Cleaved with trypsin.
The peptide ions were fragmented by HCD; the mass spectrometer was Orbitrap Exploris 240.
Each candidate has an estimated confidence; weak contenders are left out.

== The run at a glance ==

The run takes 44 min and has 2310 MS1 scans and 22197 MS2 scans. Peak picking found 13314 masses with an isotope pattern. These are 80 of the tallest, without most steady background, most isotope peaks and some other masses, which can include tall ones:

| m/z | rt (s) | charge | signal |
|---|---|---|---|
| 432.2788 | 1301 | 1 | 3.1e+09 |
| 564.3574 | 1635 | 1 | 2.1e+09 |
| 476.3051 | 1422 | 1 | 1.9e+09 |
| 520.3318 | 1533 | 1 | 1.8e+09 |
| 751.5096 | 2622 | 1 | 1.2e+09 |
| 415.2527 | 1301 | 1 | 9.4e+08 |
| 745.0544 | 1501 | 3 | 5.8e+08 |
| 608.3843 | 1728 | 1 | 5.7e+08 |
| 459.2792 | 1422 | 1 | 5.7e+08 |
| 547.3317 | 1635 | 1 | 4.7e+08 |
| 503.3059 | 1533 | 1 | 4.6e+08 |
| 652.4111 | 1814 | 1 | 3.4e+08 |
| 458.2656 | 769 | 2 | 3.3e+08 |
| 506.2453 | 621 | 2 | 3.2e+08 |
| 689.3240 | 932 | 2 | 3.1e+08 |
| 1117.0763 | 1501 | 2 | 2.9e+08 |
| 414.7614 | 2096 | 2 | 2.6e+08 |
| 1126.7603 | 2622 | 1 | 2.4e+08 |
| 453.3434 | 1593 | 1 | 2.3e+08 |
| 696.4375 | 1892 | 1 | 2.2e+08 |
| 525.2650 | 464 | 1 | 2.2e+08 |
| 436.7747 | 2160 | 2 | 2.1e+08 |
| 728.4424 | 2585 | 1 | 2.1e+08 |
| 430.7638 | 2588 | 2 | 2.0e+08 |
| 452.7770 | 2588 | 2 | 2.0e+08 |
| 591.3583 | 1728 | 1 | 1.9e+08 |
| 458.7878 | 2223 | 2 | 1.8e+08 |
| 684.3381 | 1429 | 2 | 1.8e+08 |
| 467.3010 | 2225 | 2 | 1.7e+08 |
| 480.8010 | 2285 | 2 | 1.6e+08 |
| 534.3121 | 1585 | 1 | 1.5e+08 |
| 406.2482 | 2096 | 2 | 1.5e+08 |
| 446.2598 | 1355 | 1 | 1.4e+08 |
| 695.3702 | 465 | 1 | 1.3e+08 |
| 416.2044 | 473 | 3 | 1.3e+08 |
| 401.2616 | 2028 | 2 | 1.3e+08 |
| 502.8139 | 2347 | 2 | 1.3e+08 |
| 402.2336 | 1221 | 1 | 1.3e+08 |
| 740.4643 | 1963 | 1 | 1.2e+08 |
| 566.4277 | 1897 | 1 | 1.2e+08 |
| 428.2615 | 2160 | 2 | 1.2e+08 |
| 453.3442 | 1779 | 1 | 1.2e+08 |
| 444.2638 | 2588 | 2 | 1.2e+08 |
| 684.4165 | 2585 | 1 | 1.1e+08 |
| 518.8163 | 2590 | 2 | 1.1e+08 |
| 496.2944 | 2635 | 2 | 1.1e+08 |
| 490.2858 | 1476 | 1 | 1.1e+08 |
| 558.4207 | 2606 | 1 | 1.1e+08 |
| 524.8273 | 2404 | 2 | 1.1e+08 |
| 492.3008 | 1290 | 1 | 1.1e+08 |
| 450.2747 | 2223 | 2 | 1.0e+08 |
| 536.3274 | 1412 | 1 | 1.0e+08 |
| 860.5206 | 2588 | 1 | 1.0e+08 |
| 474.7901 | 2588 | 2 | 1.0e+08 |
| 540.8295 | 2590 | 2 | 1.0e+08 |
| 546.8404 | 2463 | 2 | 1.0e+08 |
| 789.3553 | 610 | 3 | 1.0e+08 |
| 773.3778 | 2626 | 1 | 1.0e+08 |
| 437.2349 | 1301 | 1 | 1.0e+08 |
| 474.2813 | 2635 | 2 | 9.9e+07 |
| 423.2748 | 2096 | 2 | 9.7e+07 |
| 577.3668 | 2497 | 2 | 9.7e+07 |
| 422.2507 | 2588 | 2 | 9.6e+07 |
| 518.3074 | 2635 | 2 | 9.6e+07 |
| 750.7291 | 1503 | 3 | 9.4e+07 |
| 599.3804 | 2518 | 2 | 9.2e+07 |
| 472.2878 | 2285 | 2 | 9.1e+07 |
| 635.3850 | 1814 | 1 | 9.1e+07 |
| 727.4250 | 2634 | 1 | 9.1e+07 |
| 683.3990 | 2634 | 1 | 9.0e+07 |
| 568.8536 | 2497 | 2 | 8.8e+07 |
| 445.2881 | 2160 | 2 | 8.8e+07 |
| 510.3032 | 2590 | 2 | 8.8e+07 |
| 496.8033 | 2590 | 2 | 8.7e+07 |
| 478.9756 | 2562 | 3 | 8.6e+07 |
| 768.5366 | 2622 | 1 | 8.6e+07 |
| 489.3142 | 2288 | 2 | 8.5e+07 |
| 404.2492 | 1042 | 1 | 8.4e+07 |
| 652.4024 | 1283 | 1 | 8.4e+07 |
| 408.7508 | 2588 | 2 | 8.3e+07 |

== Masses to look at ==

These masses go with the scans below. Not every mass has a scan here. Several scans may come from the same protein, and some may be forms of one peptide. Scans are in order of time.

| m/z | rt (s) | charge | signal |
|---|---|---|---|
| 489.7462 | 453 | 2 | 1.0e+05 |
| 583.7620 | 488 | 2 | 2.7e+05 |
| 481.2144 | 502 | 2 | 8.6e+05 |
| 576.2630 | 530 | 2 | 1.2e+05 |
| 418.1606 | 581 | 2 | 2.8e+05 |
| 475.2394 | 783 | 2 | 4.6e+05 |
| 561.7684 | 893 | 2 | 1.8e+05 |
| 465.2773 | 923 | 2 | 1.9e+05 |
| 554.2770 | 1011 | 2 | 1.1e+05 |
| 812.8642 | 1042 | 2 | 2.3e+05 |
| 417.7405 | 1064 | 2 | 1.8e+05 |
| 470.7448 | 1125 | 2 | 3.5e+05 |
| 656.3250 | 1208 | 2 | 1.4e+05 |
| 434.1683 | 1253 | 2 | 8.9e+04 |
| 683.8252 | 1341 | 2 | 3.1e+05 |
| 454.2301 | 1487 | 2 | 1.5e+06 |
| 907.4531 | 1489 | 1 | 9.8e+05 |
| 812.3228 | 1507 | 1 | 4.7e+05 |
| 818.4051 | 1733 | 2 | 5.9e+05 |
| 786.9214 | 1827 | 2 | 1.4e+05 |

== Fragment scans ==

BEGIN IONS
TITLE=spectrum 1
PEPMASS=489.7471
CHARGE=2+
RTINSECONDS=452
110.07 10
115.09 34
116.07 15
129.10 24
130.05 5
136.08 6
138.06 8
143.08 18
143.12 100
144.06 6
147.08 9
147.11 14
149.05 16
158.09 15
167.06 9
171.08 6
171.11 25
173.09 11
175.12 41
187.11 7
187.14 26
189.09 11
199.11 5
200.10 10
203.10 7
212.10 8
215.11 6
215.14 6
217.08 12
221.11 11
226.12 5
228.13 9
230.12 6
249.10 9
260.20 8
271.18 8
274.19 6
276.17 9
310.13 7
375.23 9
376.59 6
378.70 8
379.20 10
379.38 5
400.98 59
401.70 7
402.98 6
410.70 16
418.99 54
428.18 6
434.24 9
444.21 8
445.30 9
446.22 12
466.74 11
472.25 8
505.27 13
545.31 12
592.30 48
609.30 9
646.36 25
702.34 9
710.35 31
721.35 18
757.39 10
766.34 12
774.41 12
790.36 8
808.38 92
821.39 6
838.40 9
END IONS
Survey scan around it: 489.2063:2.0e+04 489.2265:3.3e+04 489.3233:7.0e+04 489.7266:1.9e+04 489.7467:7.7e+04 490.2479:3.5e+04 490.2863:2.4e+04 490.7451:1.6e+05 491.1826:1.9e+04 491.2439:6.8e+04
Ion assignments: 175.12 is y_1+ +R; 276.17 is y_2+ +T; 434.24 is y_4+ +AS; 505.27 is y_5+ +A; 592.30 is y_6+ +S; 721.35 is y_7+ +E; 808.38 is y_8+ +S; 171.11 is b_2+ +AV; 158.09 is y_1-NH3+; 790.36 is y_8-H2O+; 143.12 is a_2+
Peptide: AVSESAASTR, probability 0.99

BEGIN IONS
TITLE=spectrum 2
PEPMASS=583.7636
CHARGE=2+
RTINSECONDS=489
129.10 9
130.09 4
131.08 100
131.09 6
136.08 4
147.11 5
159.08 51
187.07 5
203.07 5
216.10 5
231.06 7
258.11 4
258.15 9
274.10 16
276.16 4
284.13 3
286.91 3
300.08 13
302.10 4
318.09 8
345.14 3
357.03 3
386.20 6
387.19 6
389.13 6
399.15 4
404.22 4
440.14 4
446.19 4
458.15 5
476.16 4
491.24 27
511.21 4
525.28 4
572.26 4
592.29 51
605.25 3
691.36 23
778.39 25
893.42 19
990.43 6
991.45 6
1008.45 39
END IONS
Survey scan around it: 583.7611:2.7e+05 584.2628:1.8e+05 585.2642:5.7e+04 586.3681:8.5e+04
Ion assignments: 147.11 is y_1+ +K; 276.16 is y_2+ +E; 404.22 is y_3+ +Q; 491.24 is y_4+ +S; 592.29 is y_5+ +T; 691.36 is y_6+ +V; 778.39 is y_7+ +S; 893.42 is y_8+ +D; 1008.45 is y_9+ +D; 159.08 is b_2+ +SA; 274.10 is b_3+ +D; 389.13 is b_4+ +D; 476.16 is b_5+ +S; 129.10 is y_1-H2O+; 130.09 is y_1-NH3+; 258.15 is y_2-H2O+; 386.20 is y_3-H2O+; 387.19 is y_3-NH3+; 990.43 is y_9-H2O+; 458.15 is b_5-H2O+; 131.08 is a_2+; 187.07 is int(AD); 203.07 is int(DS); 216.10 is int(SQ); 231.06 is int(DD); 300.08 is int(DDS-H2O); 302.10 is int(ADD); 318.09 is int(DDS); 345.14 is int(SQE); 446.19 is int(TSQE)
Peptide: SADDSVTSQEK, probability 0.99

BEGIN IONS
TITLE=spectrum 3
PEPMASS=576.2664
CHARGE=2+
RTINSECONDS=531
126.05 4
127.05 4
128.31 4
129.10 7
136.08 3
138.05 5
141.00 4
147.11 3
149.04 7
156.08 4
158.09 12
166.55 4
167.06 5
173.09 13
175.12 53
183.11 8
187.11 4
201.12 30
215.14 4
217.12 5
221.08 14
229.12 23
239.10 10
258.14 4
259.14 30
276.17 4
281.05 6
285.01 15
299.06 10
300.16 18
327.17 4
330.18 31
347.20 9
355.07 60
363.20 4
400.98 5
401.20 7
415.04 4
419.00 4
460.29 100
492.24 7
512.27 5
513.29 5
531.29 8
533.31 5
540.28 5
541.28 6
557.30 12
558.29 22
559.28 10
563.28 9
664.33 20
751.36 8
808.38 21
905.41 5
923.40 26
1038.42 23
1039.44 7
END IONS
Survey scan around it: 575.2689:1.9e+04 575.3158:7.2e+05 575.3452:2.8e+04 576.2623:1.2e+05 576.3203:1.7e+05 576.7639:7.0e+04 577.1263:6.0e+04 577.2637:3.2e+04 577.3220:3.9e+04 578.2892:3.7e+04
Ion assignments: 175.12 is y_1+ +R; 276.17 is y_2+ +T; 363.20 is y_3+ +S; 492.24 is y_4+ +E; 563.28 is y_5+ +A; 664.33 is y_6+ +T; 751.36 is y_7+ +S; 808.38 is y_8+ +G; 923.40 is y_9+ +D; 1038.42 is y_10+ +D; 229.12 is b_2+ +LD; 158.09 is y_1-NH3+; 259.14 is y_2-NH3+; 201.12 is a_2+
Peptide: LDDGSTAESTR, probability 0.99

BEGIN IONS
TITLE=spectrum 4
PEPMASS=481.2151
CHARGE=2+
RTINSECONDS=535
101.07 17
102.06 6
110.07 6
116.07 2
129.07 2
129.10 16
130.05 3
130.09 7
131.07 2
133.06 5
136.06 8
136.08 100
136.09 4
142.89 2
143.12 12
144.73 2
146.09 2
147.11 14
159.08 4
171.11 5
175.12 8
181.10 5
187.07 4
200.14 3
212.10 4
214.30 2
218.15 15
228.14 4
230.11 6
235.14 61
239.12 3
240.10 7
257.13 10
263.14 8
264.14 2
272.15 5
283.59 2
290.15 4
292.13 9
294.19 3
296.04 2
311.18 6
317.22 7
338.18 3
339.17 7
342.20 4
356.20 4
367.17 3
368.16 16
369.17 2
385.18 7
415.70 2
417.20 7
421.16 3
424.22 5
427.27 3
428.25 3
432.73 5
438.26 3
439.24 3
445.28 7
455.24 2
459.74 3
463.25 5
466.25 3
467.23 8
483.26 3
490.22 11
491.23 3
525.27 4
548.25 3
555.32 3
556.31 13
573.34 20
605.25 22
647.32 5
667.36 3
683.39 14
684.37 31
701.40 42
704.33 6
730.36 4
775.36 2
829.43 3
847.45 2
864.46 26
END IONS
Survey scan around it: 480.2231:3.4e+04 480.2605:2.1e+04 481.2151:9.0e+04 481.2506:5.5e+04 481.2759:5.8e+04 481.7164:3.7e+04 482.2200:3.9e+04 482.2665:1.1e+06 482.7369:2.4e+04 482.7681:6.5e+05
Ion assignments: 175.12 is y_1+ +R; 290.15 is y_2+ +D; 490.22 is y_4+ +AE; 605.25 is y_5+ +D; 704.33 is y_6+ +V; 775.36 is y_7+ +A; 187.07 is b_2+ +EG; 240.10 is b_3-H2O+; 339.17 is b_4-H2O+; 102.06 is a_1+; 159.08 is a_2+; 230.11 is a_3+
Peptide: EGAVDAEDR, probability 0.90

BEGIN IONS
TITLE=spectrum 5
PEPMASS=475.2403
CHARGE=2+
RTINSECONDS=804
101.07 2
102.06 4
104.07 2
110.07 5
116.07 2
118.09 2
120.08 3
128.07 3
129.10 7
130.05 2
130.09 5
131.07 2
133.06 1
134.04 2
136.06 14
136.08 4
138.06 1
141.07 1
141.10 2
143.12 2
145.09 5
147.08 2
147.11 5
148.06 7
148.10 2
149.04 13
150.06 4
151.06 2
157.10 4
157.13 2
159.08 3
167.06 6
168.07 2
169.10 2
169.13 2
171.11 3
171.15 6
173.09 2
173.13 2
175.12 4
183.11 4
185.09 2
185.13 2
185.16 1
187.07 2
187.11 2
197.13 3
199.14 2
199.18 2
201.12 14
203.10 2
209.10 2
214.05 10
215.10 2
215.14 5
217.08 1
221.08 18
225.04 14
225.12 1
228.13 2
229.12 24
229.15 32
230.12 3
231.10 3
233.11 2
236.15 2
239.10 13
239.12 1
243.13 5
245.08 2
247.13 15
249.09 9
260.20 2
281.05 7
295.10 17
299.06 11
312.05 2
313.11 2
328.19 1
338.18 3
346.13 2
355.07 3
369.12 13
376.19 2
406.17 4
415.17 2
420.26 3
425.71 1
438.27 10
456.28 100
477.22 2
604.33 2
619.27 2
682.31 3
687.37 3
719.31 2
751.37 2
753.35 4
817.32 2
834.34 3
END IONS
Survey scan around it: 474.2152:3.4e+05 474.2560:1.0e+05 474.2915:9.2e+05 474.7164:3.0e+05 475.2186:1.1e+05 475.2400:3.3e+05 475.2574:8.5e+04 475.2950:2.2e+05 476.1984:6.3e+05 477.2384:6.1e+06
Ion assignments: 175.12 is y_1+ +R; 338.18 is y_2+ +Y; 682.31 is y_6+; 753.35 is y_7+ +A; 425.71 is y_8++ +P; 197.13 is b_2+ +VP; 169.13 is a_2+; 136.08 is Imm-Y
Peptide: VPAAGTDYR, probability 0.90

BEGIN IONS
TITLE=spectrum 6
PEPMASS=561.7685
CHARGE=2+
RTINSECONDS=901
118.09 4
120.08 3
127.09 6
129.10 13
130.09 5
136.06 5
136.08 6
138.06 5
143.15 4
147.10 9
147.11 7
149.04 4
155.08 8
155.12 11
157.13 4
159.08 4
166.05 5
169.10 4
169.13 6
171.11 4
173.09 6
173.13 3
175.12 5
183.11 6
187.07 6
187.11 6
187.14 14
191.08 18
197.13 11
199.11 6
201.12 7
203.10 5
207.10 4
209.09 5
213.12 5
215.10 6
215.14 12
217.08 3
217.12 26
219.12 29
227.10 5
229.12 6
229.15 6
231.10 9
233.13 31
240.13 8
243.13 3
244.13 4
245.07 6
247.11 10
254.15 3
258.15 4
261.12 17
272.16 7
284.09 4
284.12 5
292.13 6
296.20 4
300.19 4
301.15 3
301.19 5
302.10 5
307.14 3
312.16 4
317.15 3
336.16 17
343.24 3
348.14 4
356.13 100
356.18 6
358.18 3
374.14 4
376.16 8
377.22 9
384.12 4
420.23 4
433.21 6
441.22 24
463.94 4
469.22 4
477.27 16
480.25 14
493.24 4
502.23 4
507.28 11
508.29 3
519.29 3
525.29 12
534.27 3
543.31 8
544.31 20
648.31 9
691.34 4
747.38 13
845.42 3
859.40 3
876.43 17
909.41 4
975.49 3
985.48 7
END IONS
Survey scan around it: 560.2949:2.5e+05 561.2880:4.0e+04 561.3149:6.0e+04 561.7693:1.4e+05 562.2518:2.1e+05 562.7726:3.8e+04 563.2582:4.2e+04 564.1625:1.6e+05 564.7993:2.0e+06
Ion assignments: 147.11 is y_1+ +K; 420.23 is y_3+ +C[Carbamidomethyl]L; 534.27 is y_4+ +N; 648.31 is y_5+ +N; 747.38 is y_6+ +V; 876.43 is y_7+ +E; 975.49 is y_8+ +V; 247.11 is b_2+ +M[Oxidation]V; 376.16 is b_3+ +E; 129.10 is y_1-H2O+; 130.09 is y_1-NH3+; 859.40 is y_7-NH3+; 183.11 is b_2-CH4SO+; 312.16 is b_3-CH4SO+; 219.12 is a_2+
Peptide: M[Oxidation]VEVNNC[Carbamidomethyl]LK, probability 0.90

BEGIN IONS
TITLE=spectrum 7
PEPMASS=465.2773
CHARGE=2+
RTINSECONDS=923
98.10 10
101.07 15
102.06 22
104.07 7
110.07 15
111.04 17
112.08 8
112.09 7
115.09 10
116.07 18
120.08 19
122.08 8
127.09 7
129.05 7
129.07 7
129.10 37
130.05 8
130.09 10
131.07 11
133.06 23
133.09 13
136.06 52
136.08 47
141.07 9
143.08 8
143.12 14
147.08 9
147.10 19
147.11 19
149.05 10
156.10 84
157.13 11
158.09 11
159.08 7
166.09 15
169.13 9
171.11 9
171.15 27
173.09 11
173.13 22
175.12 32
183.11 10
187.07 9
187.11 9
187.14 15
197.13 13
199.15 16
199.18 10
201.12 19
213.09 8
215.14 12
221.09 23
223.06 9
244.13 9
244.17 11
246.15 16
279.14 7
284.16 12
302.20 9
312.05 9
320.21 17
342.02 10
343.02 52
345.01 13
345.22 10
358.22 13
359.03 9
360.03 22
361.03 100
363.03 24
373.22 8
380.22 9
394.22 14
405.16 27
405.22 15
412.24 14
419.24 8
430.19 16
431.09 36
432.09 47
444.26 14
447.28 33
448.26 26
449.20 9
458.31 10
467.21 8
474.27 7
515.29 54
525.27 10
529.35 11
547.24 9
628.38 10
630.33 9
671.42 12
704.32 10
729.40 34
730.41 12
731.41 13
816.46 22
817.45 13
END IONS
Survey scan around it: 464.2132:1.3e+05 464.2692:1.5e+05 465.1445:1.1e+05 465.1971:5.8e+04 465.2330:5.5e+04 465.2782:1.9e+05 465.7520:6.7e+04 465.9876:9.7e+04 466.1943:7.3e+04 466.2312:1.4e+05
Ion assignments: 175.12 is y_1+ +R; 373.22 is y_3+ +PT; 444.26 is y_4+ +A; 515.29 is y_5+ +A; 628.38 is y_6+ +I; 816.46 is y_8+ +ST; 201.12 is b_2+ +IS; 158.09 is y_1-NH3+; 183.11 is b_2-H2O+; 284.16 is b_3-H2O+; 173.13 is a_2+; 112.09 is Imm-R-NH3
Peptide: ISTIAAPTR, probability 0.90

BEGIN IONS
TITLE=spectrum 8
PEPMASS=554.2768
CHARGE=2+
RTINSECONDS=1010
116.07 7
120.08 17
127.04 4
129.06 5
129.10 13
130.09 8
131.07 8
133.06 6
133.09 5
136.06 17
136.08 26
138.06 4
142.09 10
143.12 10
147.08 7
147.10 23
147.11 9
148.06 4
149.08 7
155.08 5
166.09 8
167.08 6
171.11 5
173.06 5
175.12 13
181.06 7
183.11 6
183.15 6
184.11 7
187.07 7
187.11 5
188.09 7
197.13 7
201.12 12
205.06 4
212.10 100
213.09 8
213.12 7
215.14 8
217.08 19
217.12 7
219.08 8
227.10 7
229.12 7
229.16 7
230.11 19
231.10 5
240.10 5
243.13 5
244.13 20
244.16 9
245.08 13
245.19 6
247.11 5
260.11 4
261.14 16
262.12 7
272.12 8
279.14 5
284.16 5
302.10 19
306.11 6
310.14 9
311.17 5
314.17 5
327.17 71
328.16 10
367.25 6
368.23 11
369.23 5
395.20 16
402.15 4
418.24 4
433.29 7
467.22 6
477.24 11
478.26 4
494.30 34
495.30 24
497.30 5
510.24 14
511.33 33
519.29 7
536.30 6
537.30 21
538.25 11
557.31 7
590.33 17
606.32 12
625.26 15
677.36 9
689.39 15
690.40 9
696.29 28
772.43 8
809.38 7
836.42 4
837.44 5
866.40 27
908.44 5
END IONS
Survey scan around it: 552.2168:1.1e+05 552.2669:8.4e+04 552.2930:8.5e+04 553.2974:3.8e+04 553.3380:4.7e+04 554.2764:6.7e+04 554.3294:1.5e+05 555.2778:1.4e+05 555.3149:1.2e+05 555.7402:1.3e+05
Ion assignments: 175.12 is y_1+ +R; 477.24 is y_4+ +NTS; 590.33 is y_5+ +I; 689.39 is y_6+ +V; 836.42 is y_7+ +M[Oxidation]; 173.06 is b_2+ +DG; 272.12 is b_3+ +V; 772.43 is y_7-CH4SO+; 244.13 is a_3+
Peptide: DGVM[Oxidation]VINTSR, probability 0.90

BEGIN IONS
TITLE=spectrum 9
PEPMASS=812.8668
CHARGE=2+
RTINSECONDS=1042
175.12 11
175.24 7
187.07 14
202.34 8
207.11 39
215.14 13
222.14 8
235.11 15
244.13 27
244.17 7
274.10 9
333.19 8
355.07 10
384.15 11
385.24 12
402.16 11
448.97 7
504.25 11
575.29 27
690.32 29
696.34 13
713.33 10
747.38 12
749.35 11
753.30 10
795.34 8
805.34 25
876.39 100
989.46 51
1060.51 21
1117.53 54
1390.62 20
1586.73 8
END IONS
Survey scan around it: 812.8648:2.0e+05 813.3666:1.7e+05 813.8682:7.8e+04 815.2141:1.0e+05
Ion assignments: 175.12 is y_1+ +R; 333.19 is y_3+ +AS; 504.25 is y_5+ +GN; 575.29 is y_6+ +A; 690.32 is y_7+ +D; 805.34 is y_8+ +D; 876.39 is y_9+ +A; 989.46 is y_10+ +I; 1060.51 is y_11+ +A; 1117.53 is y_12+ +G; 1390.62 is y_15+ +SGE; 235.11 is b_2+ +AY; 749.35 is b_8+; 207.11 is a_2+; 187.07 is int(GE); 274.10 is int(SGE)
Peptide: AYSGEGAIADDAGNASR, probability 0.99

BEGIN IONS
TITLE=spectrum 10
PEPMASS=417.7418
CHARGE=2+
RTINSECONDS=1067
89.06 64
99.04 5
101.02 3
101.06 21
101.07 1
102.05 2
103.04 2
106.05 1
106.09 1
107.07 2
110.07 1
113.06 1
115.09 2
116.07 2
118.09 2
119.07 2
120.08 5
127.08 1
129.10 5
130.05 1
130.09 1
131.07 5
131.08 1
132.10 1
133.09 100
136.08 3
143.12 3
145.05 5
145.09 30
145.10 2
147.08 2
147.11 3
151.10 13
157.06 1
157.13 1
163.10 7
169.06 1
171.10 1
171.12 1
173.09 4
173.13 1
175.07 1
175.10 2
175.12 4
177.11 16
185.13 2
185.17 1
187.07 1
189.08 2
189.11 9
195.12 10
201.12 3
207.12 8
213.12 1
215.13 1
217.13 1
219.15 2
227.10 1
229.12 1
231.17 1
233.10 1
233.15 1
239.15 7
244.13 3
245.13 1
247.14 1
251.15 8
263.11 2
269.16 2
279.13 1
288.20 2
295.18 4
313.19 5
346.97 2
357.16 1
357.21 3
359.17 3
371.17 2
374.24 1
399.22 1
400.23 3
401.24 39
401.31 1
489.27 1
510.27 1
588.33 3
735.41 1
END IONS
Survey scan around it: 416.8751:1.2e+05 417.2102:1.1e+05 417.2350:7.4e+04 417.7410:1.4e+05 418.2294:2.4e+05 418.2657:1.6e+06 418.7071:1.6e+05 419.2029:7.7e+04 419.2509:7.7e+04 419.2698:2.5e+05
Ion assignments: 147.11 is y_1+ +K; 374.24 is y_4+ +AGV; 489.27 is y_5+ +D; 588.33 is y_6+ +V; 735.41 is y_7+ +F; 247.14 is b_2+ +VF; 129.10 is y_1-H2O+; 130.09 is y_1-NH3+; 357.21 is y_4-NH3+; 219.15 is a_2+; 120.08 is Imm-F
Peptide: VFVDAGVK, probability 0.90

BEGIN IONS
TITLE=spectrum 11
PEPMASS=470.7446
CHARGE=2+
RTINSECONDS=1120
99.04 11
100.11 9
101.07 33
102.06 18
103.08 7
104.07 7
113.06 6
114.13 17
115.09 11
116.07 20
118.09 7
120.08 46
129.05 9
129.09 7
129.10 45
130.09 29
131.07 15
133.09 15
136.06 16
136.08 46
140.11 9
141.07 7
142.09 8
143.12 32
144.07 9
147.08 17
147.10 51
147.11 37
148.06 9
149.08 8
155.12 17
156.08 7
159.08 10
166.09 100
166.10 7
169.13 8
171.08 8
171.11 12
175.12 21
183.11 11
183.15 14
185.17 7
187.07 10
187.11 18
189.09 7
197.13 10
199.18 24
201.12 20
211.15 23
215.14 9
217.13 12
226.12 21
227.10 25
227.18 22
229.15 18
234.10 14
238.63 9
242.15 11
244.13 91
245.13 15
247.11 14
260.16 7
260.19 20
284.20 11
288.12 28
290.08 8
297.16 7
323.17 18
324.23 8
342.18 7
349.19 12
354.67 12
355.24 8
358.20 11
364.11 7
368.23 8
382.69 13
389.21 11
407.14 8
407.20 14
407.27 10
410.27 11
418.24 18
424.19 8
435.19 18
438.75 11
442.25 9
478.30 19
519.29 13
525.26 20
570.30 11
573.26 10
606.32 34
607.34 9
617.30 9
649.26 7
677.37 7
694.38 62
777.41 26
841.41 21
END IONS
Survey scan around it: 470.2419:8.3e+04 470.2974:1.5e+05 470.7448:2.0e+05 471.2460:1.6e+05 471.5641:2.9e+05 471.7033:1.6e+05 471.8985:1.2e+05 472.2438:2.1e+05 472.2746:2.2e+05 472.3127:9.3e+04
Ion assignments: 147.11 is y_1+ +K; 260.19 is y_2+ +I; 407.27 is y_3+ +F; 478.30 is y_4+ +A; 607.34 is y_5+ +E; 694.38 is y_6+ +S; 841.41 is y_7+ +M[Oxidation]; 247.11 is b_2+ +VM[Oxidation]; 129.10 is y_1-H2O+; 130.09 is y_1-NH3+; 777.41 is y_7-CH4SO+; 183.11 is b_2-CH4SO+; 438.75 is prec-CH4SO++; 102.06 is Imm-E; 120.08 is Imm-F
Peptide: VM[Oxidation]SEAFIK, probability 0.99
Probable co-eluting peptide: ADSKGNYASTGVSR, charge 3, m/z 471.56; its peaks: 175.12 is y_1+; 187.07 is b_2+; 418.24 is y_4+; 519.29 is y_5+; 573.26 is b_6+; 606.32 is y_6+

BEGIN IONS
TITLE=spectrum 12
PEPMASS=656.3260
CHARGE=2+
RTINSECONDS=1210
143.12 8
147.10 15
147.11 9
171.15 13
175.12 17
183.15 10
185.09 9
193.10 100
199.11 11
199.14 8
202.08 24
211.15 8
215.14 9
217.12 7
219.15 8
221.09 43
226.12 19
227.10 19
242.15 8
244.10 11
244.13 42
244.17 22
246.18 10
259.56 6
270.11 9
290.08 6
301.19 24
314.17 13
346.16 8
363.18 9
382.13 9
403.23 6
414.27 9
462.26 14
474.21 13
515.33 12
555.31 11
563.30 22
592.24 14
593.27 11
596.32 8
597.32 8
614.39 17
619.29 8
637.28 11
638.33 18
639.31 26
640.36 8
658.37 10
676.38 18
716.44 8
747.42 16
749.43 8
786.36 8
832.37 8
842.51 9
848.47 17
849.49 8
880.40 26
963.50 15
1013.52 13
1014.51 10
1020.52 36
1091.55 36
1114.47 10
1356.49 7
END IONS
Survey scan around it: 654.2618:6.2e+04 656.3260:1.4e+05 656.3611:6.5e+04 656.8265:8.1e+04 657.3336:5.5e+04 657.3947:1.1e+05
Ion assignments: 147.11 is y_1+ +K; 246.18 is y_2+ +V; 462.26 is y_4+ +SE; 563.30 is y_5+ +T; 676.38 is y_6+ +I; 747.42 is y_7+ +A; 848.47 is y_8+ +T; 963.50 is y_9+ +D; 1020.52 is y_10+ +G; 1091.55 is y_11+ +A; 221.09 is b_2+ +GY; 658.37 is y_6-H2O+; 619.29 is y_12-NH3++; 832.37 is b_9-H2O+; 193.10 is a_2+
Peptide: GYAGDTAITSEVK, probability 0.99

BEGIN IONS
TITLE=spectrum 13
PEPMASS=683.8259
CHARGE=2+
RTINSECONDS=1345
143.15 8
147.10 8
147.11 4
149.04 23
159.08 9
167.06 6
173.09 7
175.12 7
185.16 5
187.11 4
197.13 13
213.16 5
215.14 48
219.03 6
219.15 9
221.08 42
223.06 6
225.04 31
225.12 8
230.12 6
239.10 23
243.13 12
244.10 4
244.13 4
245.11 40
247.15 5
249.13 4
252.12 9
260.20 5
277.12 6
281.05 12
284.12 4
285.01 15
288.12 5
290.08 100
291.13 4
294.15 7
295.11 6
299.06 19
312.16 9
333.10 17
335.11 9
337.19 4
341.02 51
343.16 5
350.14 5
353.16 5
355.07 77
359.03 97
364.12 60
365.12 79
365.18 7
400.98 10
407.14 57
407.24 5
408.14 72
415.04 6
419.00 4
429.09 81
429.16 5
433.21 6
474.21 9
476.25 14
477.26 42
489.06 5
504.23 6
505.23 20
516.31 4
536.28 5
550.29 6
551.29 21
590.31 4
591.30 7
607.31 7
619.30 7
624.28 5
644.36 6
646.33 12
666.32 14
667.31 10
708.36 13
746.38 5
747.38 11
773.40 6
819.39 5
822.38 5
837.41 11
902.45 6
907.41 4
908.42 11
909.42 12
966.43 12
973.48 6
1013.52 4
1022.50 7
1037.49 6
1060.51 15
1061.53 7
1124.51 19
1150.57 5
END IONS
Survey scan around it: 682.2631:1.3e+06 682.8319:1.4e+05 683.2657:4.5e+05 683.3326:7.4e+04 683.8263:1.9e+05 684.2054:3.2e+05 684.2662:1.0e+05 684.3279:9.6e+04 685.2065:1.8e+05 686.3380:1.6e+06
Ion assignments: 147.11 is y_1+ +K; 260.20 is y_2+ +L; 407.24 is y_3+ +M[Oxidation]; 536.28 is y_4+ +E; 607.31 is y_5+ +A; 708.36 is y_6+ +T; 837.41 is y_7+ +E; 966.43 is y_8+ +E; 1037.49 is y_9+ +A; 1124.51 is y_10+ +S; 619.30 is y_11++ +I; 243.13 is b_2+ +EI; 644.36 is y_6-CH4SO+; 773.40 is y_7-CH4SO+; 819.39 is y_7-H2O+; 902.45 is y_8-CH4SO+; 973.48 is y_9-CH4SO+; 1060.51 is y_10-CH4SO+; 225.12 is b_2-H2O+; 312.16 is b_3-H2O+; 215.14 is a_2+
Peptide: EISAEETAEM[Oxidation]LK, probability 0.90

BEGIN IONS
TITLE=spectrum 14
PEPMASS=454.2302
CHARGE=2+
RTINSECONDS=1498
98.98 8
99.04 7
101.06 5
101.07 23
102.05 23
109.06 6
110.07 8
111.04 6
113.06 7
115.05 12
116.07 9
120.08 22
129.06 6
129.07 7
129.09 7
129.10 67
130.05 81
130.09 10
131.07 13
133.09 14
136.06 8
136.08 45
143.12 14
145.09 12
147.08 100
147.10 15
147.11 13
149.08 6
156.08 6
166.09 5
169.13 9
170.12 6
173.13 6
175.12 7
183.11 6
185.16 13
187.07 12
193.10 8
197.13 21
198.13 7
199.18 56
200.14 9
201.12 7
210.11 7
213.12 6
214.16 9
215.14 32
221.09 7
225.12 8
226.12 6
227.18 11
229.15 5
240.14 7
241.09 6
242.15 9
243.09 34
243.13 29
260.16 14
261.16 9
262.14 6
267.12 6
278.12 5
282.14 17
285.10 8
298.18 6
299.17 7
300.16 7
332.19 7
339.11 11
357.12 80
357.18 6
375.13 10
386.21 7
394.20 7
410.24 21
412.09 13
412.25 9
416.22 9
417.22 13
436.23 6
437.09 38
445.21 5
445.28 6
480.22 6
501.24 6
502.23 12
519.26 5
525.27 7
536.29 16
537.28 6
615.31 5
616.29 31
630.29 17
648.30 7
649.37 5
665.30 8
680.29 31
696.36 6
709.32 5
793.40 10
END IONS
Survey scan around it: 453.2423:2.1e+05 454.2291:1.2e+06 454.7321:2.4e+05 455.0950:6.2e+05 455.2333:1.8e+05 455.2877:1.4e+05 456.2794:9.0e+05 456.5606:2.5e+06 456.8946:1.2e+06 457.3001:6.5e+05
Ion assignments: 147.08 is y_1+ +Q; 260.16 is y_2+ +L; 242.15 is b_2+ +QL; 299.17 is b_3+ +G; 519.26 is b_5+ +YG; 648.30 is b_6+ +E; 129.07 is y_1-H2O+; 130.05 is y_1-NH3+; 243.13 is y_2-NH3+; 225.12 is b_2-NH3+; 282.14 is b_3-NH3+; 445.21 is b_4-NH3+; 501.24 is b_5-H2O+; 502.23 is b_5-NH3+; 630.29 is b_6-H2O+; 101.07 is a_1+; 214.16 is a_2+; 278.12 is int(GYG); 300.16 is int(GEL); 102.05 is Imm-E; 136.08 is Imm-Y
Peptide: QLGYGELQ, probability 0.98

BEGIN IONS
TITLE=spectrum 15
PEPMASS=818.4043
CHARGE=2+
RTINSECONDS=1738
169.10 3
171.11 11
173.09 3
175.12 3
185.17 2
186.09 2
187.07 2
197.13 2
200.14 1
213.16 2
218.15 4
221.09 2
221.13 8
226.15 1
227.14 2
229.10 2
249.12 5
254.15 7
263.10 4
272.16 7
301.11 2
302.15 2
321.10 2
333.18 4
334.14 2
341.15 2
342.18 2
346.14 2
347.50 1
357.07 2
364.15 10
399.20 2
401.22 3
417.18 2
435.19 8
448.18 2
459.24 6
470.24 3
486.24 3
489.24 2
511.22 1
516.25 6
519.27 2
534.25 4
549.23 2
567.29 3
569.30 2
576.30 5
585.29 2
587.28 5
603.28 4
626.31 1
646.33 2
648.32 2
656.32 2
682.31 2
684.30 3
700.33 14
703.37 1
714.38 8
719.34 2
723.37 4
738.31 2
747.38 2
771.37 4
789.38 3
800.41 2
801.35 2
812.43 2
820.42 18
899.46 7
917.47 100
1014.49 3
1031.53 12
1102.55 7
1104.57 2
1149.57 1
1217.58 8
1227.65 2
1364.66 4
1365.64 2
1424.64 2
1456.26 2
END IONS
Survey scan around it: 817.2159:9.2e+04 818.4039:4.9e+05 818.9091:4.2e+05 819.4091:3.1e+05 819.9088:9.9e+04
Ion assignments: 218.15 is y_2+ +AK; 333.18 is y_3+ +D; 519.27 is y_5+ +SV; 576.30 is y_6+ +G; 723.37 is y_7+ +F; 820.42 is y_8+ +P; 917.47 is y_9+ +P; 459.24 is y_9++; 1031.53 is y_10+ +N; 1102.55 is y_11+ +A; 1217.58 is y_12+ +D; 1364.66 is y_13+ +F; 171.11 is b_2+ +VA; 272.16 is b_3+ +T; 534.25 is b_5+ +FD; 719.34 is b_7+ +AN; 200.14 is y_2-H2O+; 899.46 is y_9-H2O+; 1014.49 is y_10-NH3+; 254.15 is b_3-H2O+; 401.22 is b_4-H2O+; 516.25 is b_5-H2O+; 587.28 is b_6-H2O+; 173.09 is int(AT); 186.09 is int(AN); 187.07 is int(DA); 221.13 is int(TF-CO); 249.12 is int(TF); 263.10 is int(FD); 301.11 is int(DAN); 302.15 is int(PFG); 334.14 is int(FDA); 342.18 is int(PPF); 346.14 is int(TFD-H2O); 364.15 is int(TFD); 399.20 is int(PPFG); 435.19 is int(ATFD); 448.18 is int(FDAN); 486.24 is int(PPFGS); 603.28 is int(PFGSVD)
Peptide: VATFDANPPFGSVDAK, probability 0.99

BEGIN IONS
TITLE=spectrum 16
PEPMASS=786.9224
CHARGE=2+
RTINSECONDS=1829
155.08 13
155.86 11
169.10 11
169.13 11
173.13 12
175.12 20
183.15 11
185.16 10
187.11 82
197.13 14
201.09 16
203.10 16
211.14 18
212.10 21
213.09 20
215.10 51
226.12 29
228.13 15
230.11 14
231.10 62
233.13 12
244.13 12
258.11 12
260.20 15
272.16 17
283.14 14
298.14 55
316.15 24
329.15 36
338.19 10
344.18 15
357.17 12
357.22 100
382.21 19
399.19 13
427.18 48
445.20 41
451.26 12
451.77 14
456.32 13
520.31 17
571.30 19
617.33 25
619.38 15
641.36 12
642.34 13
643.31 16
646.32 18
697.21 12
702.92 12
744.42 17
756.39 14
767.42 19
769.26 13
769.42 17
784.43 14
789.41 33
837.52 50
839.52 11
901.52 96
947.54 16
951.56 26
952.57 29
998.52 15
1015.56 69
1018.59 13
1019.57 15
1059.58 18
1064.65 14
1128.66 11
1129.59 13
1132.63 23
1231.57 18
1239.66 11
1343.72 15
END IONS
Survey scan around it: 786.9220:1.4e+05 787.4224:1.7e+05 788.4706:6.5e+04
Ion assignments: 260.20 is y_2+ +IK; 520.31 is y_4+ +M[Oxidation]I; 619.38 is y_5+ +V; 901.52 is y_8+ +PNA; 451.26 is y_8++; 1015.56 is y_9+ +N; 1128.66 is y_10+ +I; 215.10 is b_2+ +DV; 316.15 is b_3+ +T; 445.20 is b_4+ +E; 456.32 is y_4-CH4SO+; 837.52 is y_8-CH4SO+; 951.56 is y_9-CH4SO+; 998.52 is y_9-NH3+; 1239.66 is y_11-H2O+; 298.14 is b_3-H2O+; 427.18 is b_4-H2O+; 187.11 is a_2+; 283.14 is int(PNA); 344.18 is int(TEI); 952.57 is y_9-CH4SO+ M+1
Peptide: DVTEINPNAVM[Oxidation]IIK, probability 0.99

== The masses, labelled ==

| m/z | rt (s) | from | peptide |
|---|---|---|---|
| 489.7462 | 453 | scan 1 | AVSESAASTR |
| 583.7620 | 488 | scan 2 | SADDSVTSQEK |
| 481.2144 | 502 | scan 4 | EGAVDAEDR |
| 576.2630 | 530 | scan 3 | LDDGSTAESTR |
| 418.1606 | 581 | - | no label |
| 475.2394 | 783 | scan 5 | VPAAGTDYR |
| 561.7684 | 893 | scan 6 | M[Oxidation]VEVNNC[Carbamidomethyl]LK |
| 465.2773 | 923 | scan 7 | ISTIAAPTR |
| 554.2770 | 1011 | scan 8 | DGVM[Oxidation]VINTSR |
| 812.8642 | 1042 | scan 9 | AYSGEGAIADDAGNASR |
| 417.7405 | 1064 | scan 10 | VFVDAGVK |
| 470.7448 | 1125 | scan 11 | VM[Oxidation]SEAFIK |
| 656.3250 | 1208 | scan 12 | GYAGDTAITSEVK |
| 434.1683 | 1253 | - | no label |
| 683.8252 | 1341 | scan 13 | EISAEETAEM[Oxidation]LK |
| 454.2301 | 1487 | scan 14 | QLGYGELQ |
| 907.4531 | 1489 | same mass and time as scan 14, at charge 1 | QLGYGELQ |
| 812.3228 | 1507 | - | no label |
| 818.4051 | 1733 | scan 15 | VATFDANPPFGSVDAK |
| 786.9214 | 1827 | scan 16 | DVTEINPNAVM[Oxidation]IIK |